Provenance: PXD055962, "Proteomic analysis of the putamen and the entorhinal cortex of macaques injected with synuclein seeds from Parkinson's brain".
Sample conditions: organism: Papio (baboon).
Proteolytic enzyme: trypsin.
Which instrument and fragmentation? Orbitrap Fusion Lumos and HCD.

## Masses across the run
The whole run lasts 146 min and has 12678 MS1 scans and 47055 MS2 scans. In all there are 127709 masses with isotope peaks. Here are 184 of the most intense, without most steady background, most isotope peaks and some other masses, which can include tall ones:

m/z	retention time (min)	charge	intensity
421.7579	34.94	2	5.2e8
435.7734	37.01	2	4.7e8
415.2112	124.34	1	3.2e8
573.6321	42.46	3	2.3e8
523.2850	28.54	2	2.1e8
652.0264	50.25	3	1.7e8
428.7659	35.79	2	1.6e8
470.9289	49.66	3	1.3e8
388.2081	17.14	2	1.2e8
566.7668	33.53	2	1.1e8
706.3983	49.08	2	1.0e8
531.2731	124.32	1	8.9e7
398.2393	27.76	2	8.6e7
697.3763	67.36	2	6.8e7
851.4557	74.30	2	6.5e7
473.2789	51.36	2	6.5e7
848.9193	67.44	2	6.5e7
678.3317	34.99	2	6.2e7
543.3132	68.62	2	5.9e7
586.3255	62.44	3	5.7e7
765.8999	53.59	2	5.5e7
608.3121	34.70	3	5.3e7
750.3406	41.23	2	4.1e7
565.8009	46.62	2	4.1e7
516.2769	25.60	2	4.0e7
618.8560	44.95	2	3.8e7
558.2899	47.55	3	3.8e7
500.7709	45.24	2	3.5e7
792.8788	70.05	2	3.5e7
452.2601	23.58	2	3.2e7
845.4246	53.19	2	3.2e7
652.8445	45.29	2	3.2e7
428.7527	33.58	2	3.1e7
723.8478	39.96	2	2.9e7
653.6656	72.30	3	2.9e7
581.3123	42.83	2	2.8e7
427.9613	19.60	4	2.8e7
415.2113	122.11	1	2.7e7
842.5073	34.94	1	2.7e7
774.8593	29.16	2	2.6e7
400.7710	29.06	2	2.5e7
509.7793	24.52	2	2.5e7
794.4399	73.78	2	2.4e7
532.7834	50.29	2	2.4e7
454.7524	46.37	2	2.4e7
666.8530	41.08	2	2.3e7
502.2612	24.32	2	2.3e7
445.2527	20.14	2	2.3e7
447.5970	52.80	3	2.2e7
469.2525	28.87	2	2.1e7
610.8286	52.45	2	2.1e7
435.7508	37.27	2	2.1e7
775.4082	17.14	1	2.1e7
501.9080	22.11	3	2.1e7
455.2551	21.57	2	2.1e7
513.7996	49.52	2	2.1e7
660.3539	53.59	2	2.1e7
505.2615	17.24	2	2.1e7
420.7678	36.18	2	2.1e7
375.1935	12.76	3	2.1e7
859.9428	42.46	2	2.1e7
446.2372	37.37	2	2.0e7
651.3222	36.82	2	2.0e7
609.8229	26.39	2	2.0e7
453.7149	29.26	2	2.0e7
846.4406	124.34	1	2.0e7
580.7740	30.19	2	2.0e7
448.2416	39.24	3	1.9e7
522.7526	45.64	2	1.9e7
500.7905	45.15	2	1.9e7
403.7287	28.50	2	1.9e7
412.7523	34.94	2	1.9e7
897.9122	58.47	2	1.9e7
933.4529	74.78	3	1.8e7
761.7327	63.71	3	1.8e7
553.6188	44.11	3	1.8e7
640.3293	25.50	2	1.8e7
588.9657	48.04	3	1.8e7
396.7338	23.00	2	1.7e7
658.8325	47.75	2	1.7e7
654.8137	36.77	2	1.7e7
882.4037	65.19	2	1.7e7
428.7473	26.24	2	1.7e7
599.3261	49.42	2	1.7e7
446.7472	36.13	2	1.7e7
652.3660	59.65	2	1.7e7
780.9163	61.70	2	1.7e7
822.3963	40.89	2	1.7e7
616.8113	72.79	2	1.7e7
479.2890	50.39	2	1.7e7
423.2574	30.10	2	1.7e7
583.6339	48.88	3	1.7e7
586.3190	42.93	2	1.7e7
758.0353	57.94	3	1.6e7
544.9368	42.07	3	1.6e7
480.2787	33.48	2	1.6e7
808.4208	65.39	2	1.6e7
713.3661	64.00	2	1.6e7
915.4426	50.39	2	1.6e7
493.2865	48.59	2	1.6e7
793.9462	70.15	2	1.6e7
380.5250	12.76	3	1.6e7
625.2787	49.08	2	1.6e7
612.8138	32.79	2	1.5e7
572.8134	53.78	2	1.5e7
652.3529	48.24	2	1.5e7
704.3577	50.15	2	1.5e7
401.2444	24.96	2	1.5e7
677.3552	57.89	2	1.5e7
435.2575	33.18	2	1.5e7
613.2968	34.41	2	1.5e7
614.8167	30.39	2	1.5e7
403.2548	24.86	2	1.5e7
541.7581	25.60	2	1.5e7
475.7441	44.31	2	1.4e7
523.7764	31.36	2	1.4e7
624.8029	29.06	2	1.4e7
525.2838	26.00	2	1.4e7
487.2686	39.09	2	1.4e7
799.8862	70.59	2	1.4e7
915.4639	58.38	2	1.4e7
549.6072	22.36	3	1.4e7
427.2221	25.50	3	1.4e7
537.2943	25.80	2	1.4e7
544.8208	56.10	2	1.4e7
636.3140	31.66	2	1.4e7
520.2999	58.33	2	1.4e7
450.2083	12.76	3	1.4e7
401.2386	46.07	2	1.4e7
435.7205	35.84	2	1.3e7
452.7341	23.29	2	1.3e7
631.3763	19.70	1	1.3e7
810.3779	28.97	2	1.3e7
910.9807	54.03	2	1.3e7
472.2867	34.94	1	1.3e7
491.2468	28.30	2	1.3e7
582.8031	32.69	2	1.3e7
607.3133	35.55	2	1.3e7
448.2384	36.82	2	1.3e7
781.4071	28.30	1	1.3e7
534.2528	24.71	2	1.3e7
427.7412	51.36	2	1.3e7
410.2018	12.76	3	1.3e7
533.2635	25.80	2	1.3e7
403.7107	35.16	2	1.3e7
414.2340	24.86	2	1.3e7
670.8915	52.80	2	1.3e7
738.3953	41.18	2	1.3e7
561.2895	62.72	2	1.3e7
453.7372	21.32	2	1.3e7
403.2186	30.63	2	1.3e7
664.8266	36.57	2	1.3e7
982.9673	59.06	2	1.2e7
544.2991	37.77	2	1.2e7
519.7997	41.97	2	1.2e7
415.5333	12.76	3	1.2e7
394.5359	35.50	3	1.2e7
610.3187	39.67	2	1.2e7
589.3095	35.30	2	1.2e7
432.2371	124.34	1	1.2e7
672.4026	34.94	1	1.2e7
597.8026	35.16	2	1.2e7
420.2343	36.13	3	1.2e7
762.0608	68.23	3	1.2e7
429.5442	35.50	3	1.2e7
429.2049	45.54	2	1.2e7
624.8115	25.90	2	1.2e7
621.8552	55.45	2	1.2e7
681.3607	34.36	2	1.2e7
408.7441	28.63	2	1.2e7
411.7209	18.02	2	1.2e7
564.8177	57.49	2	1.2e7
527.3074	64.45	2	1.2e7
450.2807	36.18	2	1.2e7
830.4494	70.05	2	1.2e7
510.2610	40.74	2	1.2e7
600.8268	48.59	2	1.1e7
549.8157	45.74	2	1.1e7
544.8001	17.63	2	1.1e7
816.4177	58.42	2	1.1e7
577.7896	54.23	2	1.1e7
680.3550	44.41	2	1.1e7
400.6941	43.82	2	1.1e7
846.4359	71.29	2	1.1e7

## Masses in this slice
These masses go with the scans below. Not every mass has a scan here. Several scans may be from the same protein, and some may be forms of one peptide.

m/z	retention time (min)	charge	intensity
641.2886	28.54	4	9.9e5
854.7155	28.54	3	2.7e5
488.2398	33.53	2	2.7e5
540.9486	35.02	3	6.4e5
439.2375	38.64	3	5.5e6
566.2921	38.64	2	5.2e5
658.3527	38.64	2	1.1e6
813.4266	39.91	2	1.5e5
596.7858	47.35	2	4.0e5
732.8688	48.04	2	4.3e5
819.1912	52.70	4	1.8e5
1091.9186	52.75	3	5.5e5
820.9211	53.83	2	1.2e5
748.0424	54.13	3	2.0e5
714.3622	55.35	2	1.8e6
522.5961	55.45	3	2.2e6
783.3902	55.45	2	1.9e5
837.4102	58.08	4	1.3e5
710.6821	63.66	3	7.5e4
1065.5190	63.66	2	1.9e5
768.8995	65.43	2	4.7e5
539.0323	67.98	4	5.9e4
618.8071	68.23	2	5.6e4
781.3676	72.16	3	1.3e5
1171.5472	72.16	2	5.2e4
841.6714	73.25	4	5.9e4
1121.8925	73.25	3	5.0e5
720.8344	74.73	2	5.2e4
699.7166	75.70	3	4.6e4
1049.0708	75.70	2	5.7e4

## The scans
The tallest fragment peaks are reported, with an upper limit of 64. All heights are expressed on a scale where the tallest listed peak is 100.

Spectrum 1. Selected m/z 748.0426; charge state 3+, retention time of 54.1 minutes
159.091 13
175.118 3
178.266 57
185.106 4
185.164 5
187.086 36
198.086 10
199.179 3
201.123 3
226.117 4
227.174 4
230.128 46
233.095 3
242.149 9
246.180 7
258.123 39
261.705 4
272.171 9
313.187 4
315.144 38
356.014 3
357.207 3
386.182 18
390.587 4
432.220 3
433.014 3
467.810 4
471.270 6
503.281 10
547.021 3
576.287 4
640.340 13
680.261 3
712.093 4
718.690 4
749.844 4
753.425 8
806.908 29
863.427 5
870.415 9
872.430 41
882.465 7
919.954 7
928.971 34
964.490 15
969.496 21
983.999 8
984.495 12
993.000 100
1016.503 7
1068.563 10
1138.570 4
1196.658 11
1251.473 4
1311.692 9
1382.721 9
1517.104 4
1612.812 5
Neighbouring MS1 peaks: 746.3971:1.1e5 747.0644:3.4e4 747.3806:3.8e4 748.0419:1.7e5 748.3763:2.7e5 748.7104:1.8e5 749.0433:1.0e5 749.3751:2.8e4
Peptide: AWGAIMTEADKVSELHQEVK - very strong
Fragment annotation:
mz,ion
159.091,immonium W
230.128,a2
233.095,internal-MT
242.149,internal-GAI
246.180,y2
258.123,b2
315.144,b3
386.182,b4
503.281,y4
640.340,y5
753.425,y6
806.908,y14++
863.427,y15-H2O++
870.415,b16++
872.430,y15++
882.465,y7
928.971,y16++
964.490,y17++
969.496,y8
983.999,y18-H2O++
984.495,y18-NH3++
993.000,y18++
1068.563,y9
1196.658,y10
1311.692,y11
1382.721,y12
1612.812,y14

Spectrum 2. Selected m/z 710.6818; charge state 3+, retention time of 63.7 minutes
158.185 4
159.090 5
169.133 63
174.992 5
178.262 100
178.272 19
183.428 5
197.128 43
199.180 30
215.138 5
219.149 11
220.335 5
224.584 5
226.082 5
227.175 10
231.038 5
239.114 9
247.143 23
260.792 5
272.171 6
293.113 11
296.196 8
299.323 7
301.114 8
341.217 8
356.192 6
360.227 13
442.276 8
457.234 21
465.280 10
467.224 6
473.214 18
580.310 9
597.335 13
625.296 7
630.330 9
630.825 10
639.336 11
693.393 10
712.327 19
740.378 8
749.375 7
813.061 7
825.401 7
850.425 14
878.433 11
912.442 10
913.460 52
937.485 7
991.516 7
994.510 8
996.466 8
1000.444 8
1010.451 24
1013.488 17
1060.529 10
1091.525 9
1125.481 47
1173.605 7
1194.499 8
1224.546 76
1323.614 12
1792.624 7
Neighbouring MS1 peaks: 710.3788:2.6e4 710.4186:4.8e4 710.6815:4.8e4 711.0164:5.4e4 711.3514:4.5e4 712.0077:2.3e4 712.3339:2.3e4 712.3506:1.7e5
Peptide: YESSALPAGQLTSLSEYASR - strong
Fragment annotation:
mz,ion
293.113,b2
625.296,y5
712.327,y6
740.378,y14++
912.442,y8
996.466,y9-NH3
1013.488,y9

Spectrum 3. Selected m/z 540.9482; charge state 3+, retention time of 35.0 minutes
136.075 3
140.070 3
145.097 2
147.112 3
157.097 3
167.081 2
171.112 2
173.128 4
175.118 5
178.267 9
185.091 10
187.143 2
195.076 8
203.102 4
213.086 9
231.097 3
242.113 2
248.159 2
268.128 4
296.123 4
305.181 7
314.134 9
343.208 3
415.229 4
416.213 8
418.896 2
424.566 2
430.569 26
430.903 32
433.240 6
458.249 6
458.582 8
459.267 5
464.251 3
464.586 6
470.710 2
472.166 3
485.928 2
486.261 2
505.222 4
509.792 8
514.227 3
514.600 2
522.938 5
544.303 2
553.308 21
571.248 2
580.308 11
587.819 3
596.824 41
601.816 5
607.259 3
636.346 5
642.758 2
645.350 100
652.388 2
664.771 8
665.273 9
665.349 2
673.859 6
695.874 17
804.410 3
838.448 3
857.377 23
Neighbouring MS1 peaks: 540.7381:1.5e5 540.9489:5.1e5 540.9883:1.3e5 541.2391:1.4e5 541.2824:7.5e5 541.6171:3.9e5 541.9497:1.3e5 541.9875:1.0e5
Peptide: ETTPSSTFTGIRPAR - very strong
Fragment annotation:
mz,ion
157.097,internal-PS-CO
167.081,internal-PS-H2O
171.112,internal-GI
175.118,y1
185.091,internal-PS
203.102,a2
213.086,b2-H2O
231.097,b2
314.134,b3-H2O
343.208,y3
430.569,y12+++
430.903,y12+++ M+1
459.267,y8++
464.251,y13+++
509.792,y9++
544.303,y10-H2O++
553.308,y10++
587.819,y11-H2O++
596.824,y11++
636.346,y12-H2O++
645.350,y12++
652.388,y6-NH3
695.874,y13++

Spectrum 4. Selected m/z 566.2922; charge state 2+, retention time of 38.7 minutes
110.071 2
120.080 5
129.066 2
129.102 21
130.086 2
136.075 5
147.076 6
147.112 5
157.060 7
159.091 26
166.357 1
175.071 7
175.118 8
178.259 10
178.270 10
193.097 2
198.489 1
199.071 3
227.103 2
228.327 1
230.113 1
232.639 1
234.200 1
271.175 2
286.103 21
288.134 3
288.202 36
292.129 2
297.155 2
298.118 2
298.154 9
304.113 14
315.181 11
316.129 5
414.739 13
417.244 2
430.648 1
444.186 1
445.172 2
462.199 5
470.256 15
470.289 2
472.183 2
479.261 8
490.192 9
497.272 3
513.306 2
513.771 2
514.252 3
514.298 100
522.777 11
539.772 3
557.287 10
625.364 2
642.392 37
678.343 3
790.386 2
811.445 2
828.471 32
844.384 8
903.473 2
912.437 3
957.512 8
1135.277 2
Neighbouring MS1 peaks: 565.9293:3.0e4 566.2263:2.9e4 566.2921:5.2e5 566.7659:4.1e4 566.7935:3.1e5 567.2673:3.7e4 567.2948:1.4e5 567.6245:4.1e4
Peptide: SSEWKPEIR - very strong
Fragment annotation:
mz,ion
147.076,a2
157.060,b2-H2O
159.091,immonium W
175.071,b2
175.118,y1
227.103,internal-PE
271.175,y2-NH3
286.103,b3-H2O
288.134,internal-EW-CO
288.202,y2
298.118,internal-EW-H2O
304.113,b3
315.181,internal-WK
316.129,internal-EW
414.739,y6++
417.244,y3
462.199,a4
470.256,y7-H2O++
472.183,b4-H2O
479.261,y7++
490.192,b4
497.272,y4-NH3
513.771,y8-H2O++
514.298,y4
522.777,y8++
557.287,p-H2O++
625.364,y5-NH3
642.392,y5
811.445,y6-NH3
828.471,y6
844.384,b7
957.512,y7

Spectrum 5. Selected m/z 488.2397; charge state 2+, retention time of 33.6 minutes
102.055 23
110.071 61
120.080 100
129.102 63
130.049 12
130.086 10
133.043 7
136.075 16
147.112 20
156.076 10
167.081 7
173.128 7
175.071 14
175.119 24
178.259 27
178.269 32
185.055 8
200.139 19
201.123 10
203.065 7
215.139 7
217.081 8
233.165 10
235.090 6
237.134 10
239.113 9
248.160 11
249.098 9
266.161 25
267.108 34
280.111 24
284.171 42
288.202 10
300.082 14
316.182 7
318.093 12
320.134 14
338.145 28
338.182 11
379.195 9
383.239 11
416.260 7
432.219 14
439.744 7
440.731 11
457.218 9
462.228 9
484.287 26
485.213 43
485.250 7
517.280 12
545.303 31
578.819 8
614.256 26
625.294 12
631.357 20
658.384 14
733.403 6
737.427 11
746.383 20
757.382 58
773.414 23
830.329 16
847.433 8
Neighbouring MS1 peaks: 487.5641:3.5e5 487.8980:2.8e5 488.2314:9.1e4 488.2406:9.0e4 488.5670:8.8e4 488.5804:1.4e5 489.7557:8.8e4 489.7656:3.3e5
Peptide: DSDIEQLR - strong
Fragment annotation:
mz,ion
102.055,immonium E
175.071,a2
175.119,y1
185.055,b2-H2O
203.065,b2
288.202,y2
300.082,b3-H2O
318.093,b3
416.260,y3
545.303,y4
658.384,y5
773.414,y6
Probable co-eluting peptide: HEAFETDFTVHK, charge 3, m/z 487.56; its peaks: y1 147.112, b2 267.108, y2 284.171, b3 338.145, y3 383.239, y4 484.287, b4 485.213, b5 614.256, y5 631.357, y6 746.383, b7 830.329, y7 847.433

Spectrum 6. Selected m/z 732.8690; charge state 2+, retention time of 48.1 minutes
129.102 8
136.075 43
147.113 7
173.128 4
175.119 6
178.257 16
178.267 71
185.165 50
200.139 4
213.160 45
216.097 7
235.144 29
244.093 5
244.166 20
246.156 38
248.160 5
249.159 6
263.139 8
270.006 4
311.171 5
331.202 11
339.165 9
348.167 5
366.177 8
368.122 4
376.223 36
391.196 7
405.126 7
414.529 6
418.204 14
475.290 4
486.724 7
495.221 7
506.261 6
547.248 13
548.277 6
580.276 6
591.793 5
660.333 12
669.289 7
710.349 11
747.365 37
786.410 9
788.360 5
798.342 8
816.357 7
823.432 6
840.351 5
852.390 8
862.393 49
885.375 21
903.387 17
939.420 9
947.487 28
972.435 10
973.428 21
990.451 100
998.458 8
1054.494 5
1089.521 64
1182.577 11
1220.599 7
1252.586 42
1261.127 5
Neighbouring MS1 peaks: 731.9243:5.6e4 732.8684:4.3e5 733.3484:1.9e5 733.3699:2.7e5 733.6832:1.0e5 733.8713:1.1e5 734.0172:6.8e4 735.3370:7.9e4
Peptide: VLYVQDSLEGDAR - very strong
Fragment annotation:
mz,ion
136.075,immonium Y
175.119,y1
185.165,a2
213.160,b2
216.097,internal-QD-CO
235.144,internal-YV-CO
244.093,internal-QD
246.156,y2
263.139,internal-YV
376.223,b3
391.196,internal-YVQ
418.204,y4
475.290,b4
486.724,y9-H2O++
547.248,y5
660.333,y6
747.365,y7
862.393,y8
972.435,y9-H2O
973.428,y9-NH3
990.451,y9
1089.521,y10
1252.586,y11
Probable co-eluting peptide: DLHESSFSLSGSQIDDHVPK, charge 3, m/z 733.35; its peaks: y1 147.113, y2 244.166, b3 366.177, b4 495.221, b6 669.289, y6 710.349, b7 816.357, y7 823.432, b8 903.387, y11 1182.577

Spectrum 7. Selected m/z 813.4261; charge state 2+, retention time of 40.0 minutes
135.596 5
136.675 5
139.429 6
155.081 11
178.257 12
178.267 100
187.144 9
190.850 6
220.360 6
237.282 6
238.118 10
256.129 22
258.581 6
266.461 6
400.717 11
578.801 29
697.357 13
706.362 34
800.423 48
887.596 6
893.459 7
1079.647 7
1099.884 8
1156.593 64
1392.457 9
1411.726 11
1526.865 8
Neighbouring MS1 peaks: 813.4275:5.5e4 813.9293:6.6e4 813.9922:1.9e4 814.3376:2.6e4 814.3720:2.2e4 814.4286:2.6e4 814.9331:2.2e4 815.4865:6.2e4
Peptide: TLPGTPGTTPPVASSSR - weak
Fragment annotation:
mz,ion
155.081,internal-PG
187.144,a2
238.118,internal-PGT-H2O
256.129,internal-PGT
400.717,y8++
578.801,y12++
697.357,y15-H2O++
706.362,y15++
800.423,y8
1156.593,y12
1411.726,y15

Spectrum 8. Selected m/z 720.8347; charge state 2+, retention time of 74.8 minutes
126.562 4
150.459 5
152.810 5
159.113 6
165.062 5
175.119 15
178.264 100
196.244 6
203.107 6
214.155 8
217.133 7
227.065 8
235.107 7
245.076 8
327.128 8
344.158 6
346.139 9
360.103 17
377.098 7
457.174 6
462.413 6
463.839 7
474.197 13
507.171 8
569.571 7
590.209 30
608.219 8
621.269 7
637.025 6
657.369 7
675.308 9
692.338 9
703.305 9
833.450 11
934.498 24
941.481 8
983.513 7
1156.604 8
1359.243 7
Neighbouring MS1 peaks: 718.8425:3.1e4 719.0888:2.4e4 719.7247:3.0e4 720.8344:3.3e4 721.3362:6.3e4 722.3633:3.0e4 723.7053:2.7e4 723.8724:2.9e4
Peptide: [+27.9949]-SEDFTLPAYVDR - weak
Fragment annotation:
mz,ion
175.119,y1
227.065,b2-H2O
245.076,b2
360.103,b3
507.171,b4
590.209,b5-H2O
608.219,b5
833.450,y7
934.498,y8

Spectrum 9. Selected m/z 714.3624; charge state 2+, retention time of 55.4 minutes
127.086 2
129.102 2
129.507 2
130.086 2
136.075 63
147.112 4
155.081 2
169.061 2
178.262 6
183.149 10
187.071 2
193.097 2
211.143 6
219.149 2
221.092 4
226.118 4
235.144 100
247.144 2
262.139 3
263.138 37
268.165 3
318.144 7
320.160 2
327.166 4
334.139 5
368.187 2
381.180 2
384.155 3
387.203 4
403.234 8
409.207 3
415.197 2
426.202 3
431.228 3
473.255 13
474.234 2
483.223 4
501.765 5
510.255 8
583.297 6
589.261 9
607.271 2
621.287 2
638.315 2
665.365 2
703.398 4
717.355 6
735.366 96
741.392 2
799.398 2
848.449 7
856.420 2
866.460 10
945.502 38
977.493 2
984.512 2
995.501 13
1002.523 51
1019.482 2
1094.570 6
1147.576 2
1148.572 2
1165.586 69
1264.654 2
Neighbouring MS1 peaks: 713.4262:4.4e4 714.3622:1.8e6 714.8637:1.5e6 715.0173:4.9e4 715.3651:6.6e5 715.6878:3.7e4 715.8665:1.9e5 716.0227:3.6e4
Peptide: YVYGPLPQTFDK - very strong
Fragment annotation:
mz,ion
127.086,internal-GP-CO
129.102,y1-H2O
130.086,y1-NH3
136.075,immonium Y
147.112,y1
155.081,internal-GP
183.149,internal-PL-CO
193.097,internal-YG-CO
211.143,internal-PL
221.092,internal-YG
226.118,internal-PQ
235.144,a2
262.139,y2
263.138,b2
268.165,internal-GPL
318.144,internal-YGP
320.160,internal-VYG
327.166,internal-PQT
368.187,y6++
409.207,y3
426.202,b3
431.228,internal-YGPL
473.255,y8++
474.234,internal-PQTF
483.223,b4
501.765,y9++
510.255,y4
583.297,y10++
589.261,internal-PQTFD
621.287,y5-NH3
638.315,y5
717.355,y6-H2O
735.366,y6
848.449,y7
945.502,y8
984.512,y9-H2O
1002.523,y9
1147.576,y10-H2O
1148.572,b10-H2O
1165.586,y10
1264.654,y11

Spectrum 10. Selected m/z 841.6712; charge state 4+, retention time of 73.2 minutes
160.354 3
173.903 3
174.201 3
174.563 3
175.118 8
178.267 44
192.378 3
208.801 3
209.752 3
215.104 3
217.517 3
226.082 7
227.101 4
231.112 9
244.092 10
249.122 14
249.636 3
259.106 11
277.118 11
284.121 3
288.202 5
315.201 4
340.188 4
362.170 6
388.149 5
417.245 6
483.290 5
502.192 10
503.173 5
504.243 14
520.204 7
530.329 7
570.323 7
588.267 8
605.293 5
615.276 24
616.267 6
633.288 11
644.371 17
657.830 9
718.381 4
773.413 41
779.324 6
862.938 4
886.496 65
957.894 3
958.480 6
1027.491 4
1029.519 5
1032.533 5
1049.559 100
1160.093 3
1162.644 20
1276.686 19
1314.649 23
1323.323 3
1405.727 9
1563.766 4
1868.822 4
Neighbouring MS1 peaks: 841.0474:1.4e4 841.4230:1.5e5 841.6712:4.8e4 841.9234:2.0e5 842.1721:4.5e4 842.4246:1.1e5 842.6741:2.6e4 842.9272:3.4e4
Peptide: DVFAALGSPAPAAGASGQAPELAPSTADSSVSPAPAK - strong
Fragment annotation:
mz,ion
215.104,b2
315.201,y3
362.170,b3
483.290,y5
504.243,b5
570.323,y6
657.830,y14++
862.938,y18++
958.480,y10
1029.519,y11
1314.649,y14

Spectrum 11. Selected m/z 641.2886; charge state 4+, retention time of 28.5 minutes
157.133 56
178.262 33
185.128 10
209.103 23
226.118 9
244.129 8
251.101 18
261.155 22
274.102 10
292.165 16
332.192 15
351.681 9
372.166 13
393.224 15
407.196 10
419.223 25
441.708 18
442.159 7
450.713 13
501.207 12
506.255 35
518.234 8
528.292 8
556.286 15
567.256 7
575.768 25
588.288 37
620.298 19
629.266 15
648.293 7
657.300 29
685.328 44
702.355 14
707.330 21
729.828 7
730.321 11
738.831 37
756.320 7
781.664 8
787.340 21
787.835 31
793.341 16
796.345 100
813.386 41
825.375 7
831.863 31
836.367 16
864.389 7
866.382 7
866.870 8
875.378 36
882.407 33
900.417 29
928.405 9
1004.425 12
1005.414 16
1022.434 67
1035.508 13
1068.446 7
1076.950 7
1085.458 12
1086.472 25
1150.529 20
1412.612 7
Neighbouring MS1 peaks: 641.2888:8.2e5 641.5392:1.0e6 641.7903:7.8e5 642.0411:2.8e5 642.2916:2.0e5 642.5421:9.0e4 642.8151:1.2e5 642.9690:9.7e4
Peptide: AIAHYEQSADYYKGEESNSSANK - very strong
Fragment annotation:
mz,ion
157.133,a2
185.128,b2
209.103,internal-AH
244.129,y2-NH3
261.155,y2
274.102,internal-SAD
292.165,internal-YK
332.192,y3
372.166,internal-AHY
393.224,b4
407.196,b7++
419.223,y4
441.708,b8-H2O++
442.159,internal-DYY
450.713,b8++
501.207,internal-AHYE
506.255,y5
528.292,a5
556.286,b5
567.256,y11-NH3++
575.768,y11++
620.298,y6
657.300,y12++
685.328,b6
707.330,y7
729.828,y13-H2O++
730.321,y13-NH3++
738.831,y13++
787.340,y14-H2O++
787.835,y14-NH3++
793.341,y21+++
796.345,y14++
813.386,b7
831.863,y15++
836.367,y8
866.382,y16-H2O++
866.870,y16-NH3++
875.378,y16++
882.407,b8-H2O
900.417,b8
928.405,b16++
1004.425,y10-H2O
1005.414,y10-NH3
1022.434,y10
1076.950,y19-NH3++
1085.458,y19++
1086.472,b10
1150.529,y11
1412.612,b12

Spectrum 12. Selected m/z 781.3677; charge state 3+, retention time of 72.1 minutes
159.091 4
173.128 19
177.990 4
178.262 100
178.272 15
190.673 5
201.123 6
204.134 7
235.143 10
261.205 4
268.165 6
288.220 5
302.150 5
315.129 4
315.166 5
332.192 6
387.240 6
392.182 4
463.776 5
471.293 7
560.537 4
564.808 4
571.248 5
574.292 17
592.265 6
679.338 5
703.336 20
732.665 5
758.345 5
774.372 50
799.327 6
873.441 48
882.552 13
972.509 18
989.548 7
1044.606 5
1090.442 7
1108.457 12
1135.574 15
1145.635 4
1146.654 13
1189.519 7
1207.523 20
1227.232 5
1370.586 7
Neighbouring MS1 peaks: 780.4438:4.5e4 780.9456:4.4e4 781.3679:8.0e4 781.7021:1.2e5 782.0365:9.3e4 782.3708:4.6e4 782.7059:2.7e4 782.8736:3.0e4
Peptide: SLDWNAEYEVYVVAENQQGK - very strong
Fragment annotation:
mz,ion
159.091,immonium W
173.128,a2
201.123,b2
204.134,y2
315.129,internal-NAE
315.166,y3-NH3
332.192,y3
392.182,internal-YEV
574.292,y5
703.336,y6
774.372,y7
799.327,b7-NH3
873.441,y8
972.509,y9
1090.442,b9-H2O
1108.457,b9
1135.574,y10
1189.519,b10-H2O
1207.523,b10
1370.586,b11

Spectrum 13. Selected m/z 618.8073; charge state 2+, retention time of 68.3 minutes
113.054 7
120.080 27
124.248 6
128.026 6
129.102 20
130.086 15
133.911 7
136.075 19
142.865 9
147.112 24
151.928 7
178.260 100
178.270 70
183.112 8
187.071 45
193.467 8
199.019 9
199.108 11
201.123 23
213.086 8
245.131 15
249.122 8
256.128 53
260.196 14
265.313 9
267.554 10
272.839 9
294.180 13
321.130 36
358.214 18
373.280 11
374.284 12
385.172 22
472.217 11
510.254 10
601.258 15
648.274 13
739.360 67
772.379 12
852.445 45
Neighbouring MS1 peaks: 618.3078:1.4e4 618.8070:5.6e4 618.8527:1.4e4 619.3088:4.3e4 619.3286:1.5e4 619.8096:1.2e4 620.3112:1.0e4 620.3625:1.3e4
Peptide: [+27.9949]-GLGEISAASEFK - strong
Fragment annotation:
mz,ion
120.080,immonium F
129.102,y1-H2O
130.086,y1-NH3
147.112,y1
199.108,b2
256.128,b3
294.180,y2
385.172,b4
510.254,y4
739.360,y7
852.445,y8

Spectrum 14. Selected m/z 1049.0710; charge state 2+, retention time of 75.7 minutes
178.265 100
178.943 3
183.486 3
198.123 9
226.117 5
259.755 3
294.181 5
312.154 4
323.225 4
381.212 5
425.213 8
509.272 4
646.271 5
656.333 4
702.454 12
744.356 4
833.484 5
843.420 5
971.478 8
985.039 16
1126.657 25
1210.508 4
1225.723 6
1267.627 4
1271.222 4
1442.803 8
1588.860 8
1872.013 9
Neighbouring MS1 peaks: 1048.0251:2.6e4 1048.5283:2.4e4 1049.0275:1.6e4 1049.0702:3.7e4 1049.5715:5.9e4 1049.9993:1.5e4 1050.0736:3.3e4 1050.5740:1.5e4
Peptide: [+57.0215]-APPSVFSEVPQAQPVLVFK - strong
Fragment annotation:
mz,ion
198.123,a2
226.117,b2
294.181,y2
381.212,internal-PPSV
425.213,internal-PQAQ
509.272,b5
656.333,b6
702.454,y6
971.478,b9
985.039,y18++
1126.657,y10
1225.723,y11
1267.627,b12
1588.860,y14
1872.013,y17

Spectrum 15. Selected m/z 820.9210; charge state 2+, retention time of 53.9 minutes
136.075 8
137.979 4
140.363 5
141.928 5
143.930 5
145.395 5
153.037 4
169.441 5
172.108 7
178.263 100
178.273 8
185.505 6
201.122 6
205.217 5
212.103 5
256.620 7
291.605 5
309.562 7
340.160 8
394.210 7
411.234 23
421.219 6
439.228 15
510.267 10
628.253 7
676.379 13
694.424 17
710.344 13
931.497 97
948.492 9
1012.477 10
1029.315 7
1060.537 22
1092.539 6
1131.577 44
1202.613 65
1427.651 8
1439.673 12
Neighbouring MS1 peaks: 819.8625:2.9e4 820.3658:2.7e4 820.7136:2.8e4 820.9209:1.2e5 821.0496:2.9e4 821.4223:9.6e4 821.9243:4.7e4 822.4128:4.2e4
Peptide: AGGPGVAAEPGTPFSIGR - strong
Fragment annotation:
mz,ion
201.122,internal-SI
212.103,internal-GGP
340.160,b5
411.234,a6
421.219,b6-H2O
439.228,b6
510.267,b7
676.379,y6
710.344,b9
931.497,y9
1060.537,y10
1131.577,y11
1202.613,y12

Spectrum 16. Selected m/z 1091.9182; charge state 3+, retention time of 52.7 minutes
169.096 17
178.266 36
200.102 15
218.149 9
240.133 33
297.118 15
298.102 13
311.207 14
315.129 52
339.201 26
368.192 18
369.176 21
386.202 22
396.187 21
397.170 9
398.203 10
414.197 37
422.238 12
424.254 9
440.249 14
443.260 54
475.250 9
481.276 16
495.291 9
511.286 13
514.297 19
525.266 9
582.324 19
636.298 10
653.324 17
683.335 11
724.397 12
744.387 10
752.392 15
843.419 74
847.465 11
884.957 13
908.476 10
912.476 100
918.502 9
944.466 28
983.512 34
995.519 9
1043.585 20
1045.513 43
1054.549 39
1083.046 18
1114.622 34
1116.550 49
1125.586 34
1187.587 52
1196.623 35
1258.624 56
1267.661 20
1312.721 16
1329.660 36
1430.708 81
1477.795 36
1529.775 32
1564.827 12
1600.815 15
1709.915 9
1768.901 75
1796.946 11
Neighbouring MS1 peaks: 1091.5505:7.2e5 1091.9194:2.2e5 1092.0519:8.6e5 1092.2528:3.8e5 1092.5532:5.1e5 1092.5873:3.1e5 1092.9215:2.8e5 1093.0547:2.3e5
Peptide: APPASKPTPAPVPTPTGAASPLAAAAAPATEAPQAK - strong
Fragment annotation:
mz,ion
169.096,b2
200.102,internal-GAA
218.149,y2
240.133,internal-AAP
368.192,internal-APQA
398.203,internal-PTGAA
424.254,internal-KPTP
443.260,y4
481.276,internal-PPASK
495.291,internal-PLAAAA
514.297,y5
525.266,internal-PTPTGA
582.324,internal-PASKPT
744.387,y7
847.465,b9
912.476,y9
918.502,b10
983.512,y10
1054.549,y11
1114.622,b12
1125.586,y12
1196.623,y13
1267.661,y14
1312.721,b14
1477.795,y16
1564.827,y17
1709.915,b19
1796.946,b20

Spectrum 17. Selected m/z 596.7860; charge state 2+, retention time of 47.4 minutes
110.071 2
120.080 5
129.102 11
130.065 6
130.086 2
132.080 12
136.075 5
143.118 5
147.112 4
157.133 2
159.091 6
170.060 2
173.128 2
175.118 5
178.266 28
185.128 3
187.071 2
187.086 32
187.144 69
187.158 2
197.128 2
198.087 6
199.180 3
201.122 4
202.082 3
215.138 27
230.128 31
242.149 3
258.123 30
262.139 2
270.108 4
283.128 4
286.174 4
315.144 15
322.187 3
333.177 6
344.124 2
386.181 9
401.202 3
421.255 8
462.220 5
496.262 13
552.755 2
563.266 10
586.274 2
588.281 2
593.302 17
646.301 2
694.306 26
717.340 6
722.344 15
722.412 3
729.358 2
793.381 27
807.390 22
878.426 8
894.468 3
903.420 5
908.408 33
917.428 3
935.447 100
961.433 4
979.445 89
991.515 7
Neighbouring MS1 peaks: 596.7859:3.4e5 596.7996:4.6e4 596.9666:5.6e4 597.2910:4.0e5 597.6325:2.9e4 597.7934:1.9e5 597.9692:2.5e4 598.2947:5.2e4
Relative to scan 1, this peptide measures about 1049.55 Da lighter. Recurring here: scan 1's b2, b3 and b4. Shifted by that mass: scan 1's y10 to 147.112 (y1 here), y11 to 262.139 (y2 here), y12 to 333.177 (y3 here), y14 to 563.266 (y5 here).
Peptide: AWGAIMTEADK - very strong
Fragment annotation:
mz,ion
129.102,y1-H2O
130.086,y1-NH3
147.112,y1
159.091,immonium W
230.128,a2
242.149,internal-GAI
258.123,b2
262.139,y2
315.144,b3
333.177,y3
386.181,b4
462.220,y4
552.755,y10-NH3++
563.266,y5
694.306,y6
807.390,y7
878.426,y8
935.447,y9
Probable co-eluting peptide: TLADAEGDVFR, charge 2, m/z 597.29; its peaks: y1 175.118, b2 215.138, b3 286.174, y2 322.187, b4 401.202, y3 421.255, y5 593.302, y6 722.344, y7 793.381, y8 908.408, y9 979.445

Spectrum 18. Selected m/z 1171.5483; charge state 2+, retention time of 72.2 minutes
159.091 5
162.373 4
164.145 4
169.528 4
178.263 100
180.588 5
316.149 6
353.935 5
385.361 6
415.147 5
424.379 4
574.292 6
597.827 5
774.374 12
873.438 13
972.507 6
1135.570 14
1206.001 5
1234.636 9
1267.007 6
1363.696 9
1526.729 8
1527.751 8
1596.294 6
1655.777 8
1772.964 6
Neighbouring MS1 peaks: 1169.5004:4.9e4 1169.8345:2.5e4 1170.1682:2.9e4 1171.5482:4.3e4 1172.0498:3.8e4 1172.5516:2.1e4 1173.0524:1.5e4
Same neutral mass as scan 12, in a different charge state and at about the same time. The peaks in common include scan 12's y5, y7, y8, y9 and y10.
Peptide: SLDWNAEYEVYVVAENQQGK - very strong
Fragment annotation:
mz,ion
159.091,immonium W
316.149,b3
574.292,y5
774.374,y7
873.438,y8
972.507,y9
1135.570,y10
1234.636,y11
1526.729,y13
1655.777,y14

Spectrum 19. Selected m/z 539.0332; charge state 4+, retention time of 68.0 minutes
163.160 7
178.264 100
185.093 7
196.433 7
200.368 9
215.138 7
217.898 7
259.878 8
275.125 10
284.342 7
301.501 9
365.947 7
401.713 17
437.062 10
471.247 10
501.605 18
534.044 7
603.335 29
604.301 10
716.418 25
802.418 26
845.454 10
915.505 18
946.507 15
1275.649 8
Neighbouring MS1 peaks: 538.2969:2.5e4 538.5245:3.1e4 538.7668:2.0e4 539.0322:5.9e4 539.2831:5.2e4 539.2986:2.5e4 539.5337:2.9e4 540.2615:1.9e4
Peptide: HHISIAE[+14.0157]IYETELVDIEK - very weak
Fragment annotation:
mz,ion
275.125,b2
401.713,b7++
603.335,y5
604.301,b10++
716.418,y6
802.418,b7
845.454,y7
915.505,b8
946.507,y8

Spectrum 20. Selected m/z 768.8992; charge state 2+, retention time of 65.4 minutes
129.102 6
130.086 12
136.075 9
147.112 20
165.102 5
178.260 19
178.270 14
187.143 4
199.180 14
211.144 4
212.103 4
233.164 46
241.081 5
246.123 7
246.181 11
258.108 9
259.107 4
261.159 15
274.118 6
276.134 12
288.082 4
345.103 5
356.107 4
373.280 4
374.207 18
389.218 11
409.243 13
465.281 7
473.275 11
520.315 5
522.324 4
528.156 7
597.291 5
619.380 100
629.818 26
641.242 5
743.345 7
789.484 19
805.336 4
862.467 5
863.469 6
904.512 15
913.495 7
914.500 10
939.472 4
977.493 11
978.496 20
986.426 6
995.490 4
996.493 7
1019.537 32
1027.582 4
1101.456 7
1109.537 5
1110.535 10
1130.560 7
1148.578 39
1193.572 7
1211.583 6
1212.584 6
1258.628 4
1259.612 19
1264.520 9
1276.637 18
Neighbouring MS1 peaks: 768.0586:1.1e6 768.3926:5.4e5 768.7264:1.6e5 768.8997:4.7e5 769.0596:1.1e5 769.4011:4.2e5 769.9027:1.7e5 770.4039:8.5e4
Peptide: LFQEDDGIPLYVK - very strong
Fragment annotation:
mz,ion
129.102,y1-H2O
130.086,y1-NH3
136.075,immonium Y
147.112,y1
211.144,internal-IP
233.164,a2
246.181,y2
258.108,internal-QE
261.159,b2
276.134,internal-FQ
288.082,internal-DDG
374.207,internal-PLY
389.218,b3
409.243,y3
473.275,internal-PLYV
522.324,y4
619.380,y5
629.818,y11-H2O++
789.484,y7
805.336,b7
904.512,y8
1019.537,y9
1110.535,b10-H2O
1130.560,y10-H2O
1148.578,y10
1258.628,y11-H2O
1259.612,y11-NH3
1276.637,y11

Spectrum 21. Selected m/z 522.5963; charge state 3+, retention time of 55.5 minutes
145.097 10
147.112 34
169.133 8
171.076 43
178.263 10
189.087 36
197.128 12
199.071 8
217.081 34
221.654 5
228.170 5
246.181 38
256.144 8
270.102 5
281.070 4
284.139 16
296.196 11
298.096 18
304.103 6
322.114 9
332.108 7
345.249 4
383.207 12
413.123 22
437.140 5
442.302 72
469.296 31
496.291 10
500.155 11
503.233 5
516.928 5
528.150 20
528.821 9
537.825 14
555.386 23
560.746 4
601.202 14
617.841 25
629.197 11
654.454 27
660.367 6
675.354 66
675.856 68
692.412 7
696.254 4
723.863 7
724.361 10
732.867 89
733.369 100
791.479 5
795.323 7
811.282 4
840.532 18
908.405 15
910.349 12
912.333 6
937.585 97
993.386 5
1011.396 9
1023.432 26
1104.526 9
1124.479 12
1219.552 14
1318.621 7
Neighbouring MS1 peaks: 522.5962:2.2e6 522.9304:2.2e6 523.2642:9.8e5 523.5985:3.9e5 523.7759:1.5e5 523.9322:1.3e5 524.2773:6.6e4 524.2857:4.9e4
Peptide: TDDC[+57.0215]HPWVLPVVK - very strong
Fragment annotation:
mz,ion
147.112,y1
169.133,internal-PV-CO
189.087,a2
197.128,internal-PV
199.071,b2-H2O
217.081,b2
221.654,y4++
228.170,y2-H2O
246.181,y2
256.144,internal-PW-CO
270.102,internal-C[+57.0215]H-CO
284.139,internal-PW
296.196,internal-PVV
298.096,internal-C[+57.0215]H
332.108,b3
345.249,y3
383.207,internal-PWV
413.123,internal-DC[+57.0215]H
442.302,y4
469.296,y8++
496.291,internal-PWVL
528.150,internal-DDC[+57.0215]H
537.825,y9++
555.386,y5
601.202,a5
617.841,y10++
629.197,b5
654.454,y6
675.354,y11++
675.856,y11++ M+1
692.412,internal-PWVLPV
723.863,y12-H2O++
724.361,y12-NH3++
732.867,y12++
733.369,y12++ M+1
840.532,y7
912.333,b7
937.585,y8
993.386,b8-H2O
1011.396,b8
1124.479,b9

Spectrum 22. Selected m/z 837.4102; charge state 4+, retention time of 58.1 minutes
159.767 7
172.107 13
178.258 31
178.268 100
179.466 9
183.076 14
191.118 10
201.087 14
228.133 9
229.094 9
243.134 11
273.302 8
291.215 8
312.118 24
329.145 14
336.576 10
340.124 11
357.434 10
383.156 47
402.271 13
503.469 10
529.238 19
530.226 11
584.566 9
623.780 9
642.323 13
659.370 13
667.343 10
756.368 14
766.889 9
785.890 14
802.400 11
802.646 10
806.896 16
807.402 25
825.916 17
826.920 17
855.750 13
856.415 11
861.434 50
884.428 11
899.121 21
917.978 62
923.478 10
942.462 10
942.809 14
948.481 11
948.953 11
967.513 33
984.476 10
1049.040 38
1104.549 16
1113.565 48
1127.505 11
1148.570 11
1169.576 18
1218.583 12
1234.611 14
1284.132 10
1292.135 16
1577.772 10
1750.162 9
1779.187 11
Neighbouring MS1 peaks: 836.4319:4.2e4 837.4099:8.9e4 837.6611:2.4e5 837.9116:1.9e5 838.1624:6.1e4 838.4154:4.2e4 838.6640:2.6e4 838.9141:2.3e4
Peptide: not identified

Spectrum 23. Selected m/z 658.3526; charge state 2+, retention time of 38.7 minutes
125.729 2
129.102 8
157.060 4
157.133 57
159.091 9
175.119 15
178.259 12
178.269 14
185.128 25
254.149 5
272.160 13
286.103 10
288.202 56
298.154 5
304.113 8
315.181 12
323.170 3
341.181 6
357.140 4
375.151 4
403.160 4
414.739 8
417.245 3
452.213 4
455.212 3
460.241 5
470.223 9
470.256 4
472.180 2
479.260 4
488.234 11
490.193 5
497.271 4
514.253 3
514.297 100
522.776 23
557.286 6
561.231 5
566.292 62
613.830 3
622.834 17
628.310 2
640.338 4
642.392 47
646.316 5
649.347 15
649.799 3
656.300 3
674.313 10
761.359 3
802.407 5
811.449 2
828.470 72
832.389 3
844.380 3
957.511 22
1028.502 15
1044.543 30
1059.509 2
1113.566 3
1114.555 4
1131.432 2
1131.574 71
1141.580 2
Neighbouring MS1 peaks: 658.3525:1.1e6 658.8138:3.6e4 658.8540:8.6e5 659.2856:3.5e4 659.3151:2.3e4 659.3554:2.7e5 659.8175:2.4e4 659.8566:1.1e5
Relative to scan 4, the neutral mass is about 184.12 Da heavier. The two peak together, so the shorter may have broken off the longer in the ion source. Shared peaks include scan 4's y3, y4, y5, y6, y6++, y7, y7++ and y8++. Shifted by that mass: scan 4's b3 to 488.234 (b5 here), b4 to 674.313 (b6 here), b7 to 1028.502 (b9 here).
Peptide: ALSSEWKPEIR - very strong
Fragment annotation:
mz,ion
157.133,a2
159.091,immonium W
175.119,y1
185.128,b2
254.149,b3-H2O
272.160,b3
286.103,internal-SSE-H2O
288.202,y2
304.113,internal-SSE
315.181,internal-WK
341.181,b4-H2O
403.160,internal-SEW
414.739,y6++
417.245,y3
460.241,a5
470.223,b5-H2O
470.256,y7-H2O++
479.260,y7++
488.234,b5
490.193,internal-SSEW
497.271,y4-NH3
514.297,y4
522.776,y8++
557.286,y9-H2O++
566.292,y9++
613.830,y10-H2O++
622.834,y10++
642.392,y5
646.316,a6
649.347,p-H2O++
656.300,b6-H2O
674.313,b6
802.407,b7
811.449,y6-NH3
828.470,y6
957.511,y7
1028.502,b9
1044.543,y8
1113.566,y9-H2O
1114.555,y9-NH3
1131.574,y9
1141.580,b10

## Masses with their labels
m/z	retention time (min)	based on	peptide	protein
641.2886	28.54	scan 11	AIAHYEQSADYYKGEESNSSANK	NAPA
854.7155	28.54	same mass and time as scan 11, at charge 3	AIAHYEQSADYYKGEESNSSANK	NAPA
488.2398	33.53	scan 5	DSDIEQLR	ROCK2
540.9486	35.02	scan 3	ETTPSSTFTGIRPAR	OXR1
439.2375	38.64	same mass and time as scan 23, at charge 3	ALSSEWKPEIR	NCAM1
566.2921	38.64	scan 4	SSEWKPEIR	NCAM1
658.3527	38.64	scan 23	ALSSEWKPEIR	NCAM1
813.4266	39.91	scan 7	TLPGTPGTTPPVASSSR (uncertain)	DMWD, if the peptide is right
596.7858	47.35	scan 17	AWGAIMTEADK	PACSIN1
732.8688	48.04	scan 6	VLYVQDSLEGDAR	PREP
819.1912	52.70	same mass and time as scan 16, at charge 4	APPASKPTPAPVPTPTGAASPLAAAAAPATEAPQAK	NCAM1
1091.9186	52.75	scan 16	APPASKPTPAPVPTPTGAASPLAAAAAPATEAPQAK	NCAM1
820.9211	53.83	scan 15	AGGPGVAAEPGTPFSIGR	DMWD
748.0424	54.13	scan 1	AWGAIMTEADKVSELHQEVK	PACSIN1
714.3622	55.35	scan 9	YVYGPLPQTFDK	Cytochrome c oxidase subunit 4 isoform 1, mitochondrial (A0A8I5NLI3)
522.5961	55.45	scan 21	TDDC[+57.0215]HPWVLPVVK	GOT1
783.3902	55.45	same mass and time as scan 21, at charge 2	TDDC[+57.0215]HPWVLPVVK	GOT1
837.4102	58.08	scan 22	unlabelled	-
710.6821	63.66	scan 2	YESSALPAGQLTSLSEYASR	TRAP1
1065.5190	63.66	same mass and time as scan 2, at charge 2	YESSALPAGQLTSLSEYASR	TRAP1
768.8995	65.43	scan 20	LFQEDDGIPLYVK	Cytochrome c oxidase subunit 7A2, mitochondrial (A0A8I5R2I8)
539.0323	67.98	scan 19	HHISIAE[+14.0157]IYETELVDIEK (only a guess)	NAPA, if the peptide is right
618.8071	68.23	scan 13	[+27.9949]-GLGEISAASEFK	NCAM1
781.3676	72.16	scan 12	SLDWNAEYEVYVVAENQQGK	NCAM1
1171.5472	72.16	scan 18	SLDWNAEYEVYVVAENQQGK	NCAM1
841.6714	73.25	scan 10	DVFAALGSPAPAAGASGQAPELAPSTADSSVSPAPAK	NCAM1
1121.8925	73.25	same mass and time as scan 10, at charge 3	DVFAALGSPAPAAGASGQAPELAPSTADSSVSPAPAK	NCAM1
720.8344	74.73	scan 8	[+27.9949]-SEDFTLPAYVDR (only a guess)	Cytochrome c oxidase subunit 4 isoform 1, mitochondrial (A0A8I5NLI3), if the peptide is right
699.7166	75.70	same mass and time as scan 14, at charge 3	[+57.0215]-APPSVFSEVPQAQPVLVFK	GOT1
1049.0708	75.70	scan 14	[+57.0215]-APPSVFSEVPQAQPVLVFK	GOT1

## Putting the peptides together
- Scans 1 and 17: 2 peptides of Protein kinase C and casein kinase substrate in neurons protein 1 (PACSIN1, A0A096NHL6, Papio anubis). These scans cover residues 83-102 of its 444 residues.
- Scans 4, 10, 12, 13, 16, 18 and 23: 6 peptides of Neural cell adhesion molecule 1 (NCAM1, A0A2I3NI70, Papio anubis). These scans cover residues 646-657, 708-718, 730-749, 1008-1043 and 1110-1146 of its 1187 residues.
- Scans 14 and 21: 2 peptides of Aspartate aminotransferase (GOT1, A0A096P648, Papio anubis). These scans cover residues 2-20 and 43-55 of its 413 residues.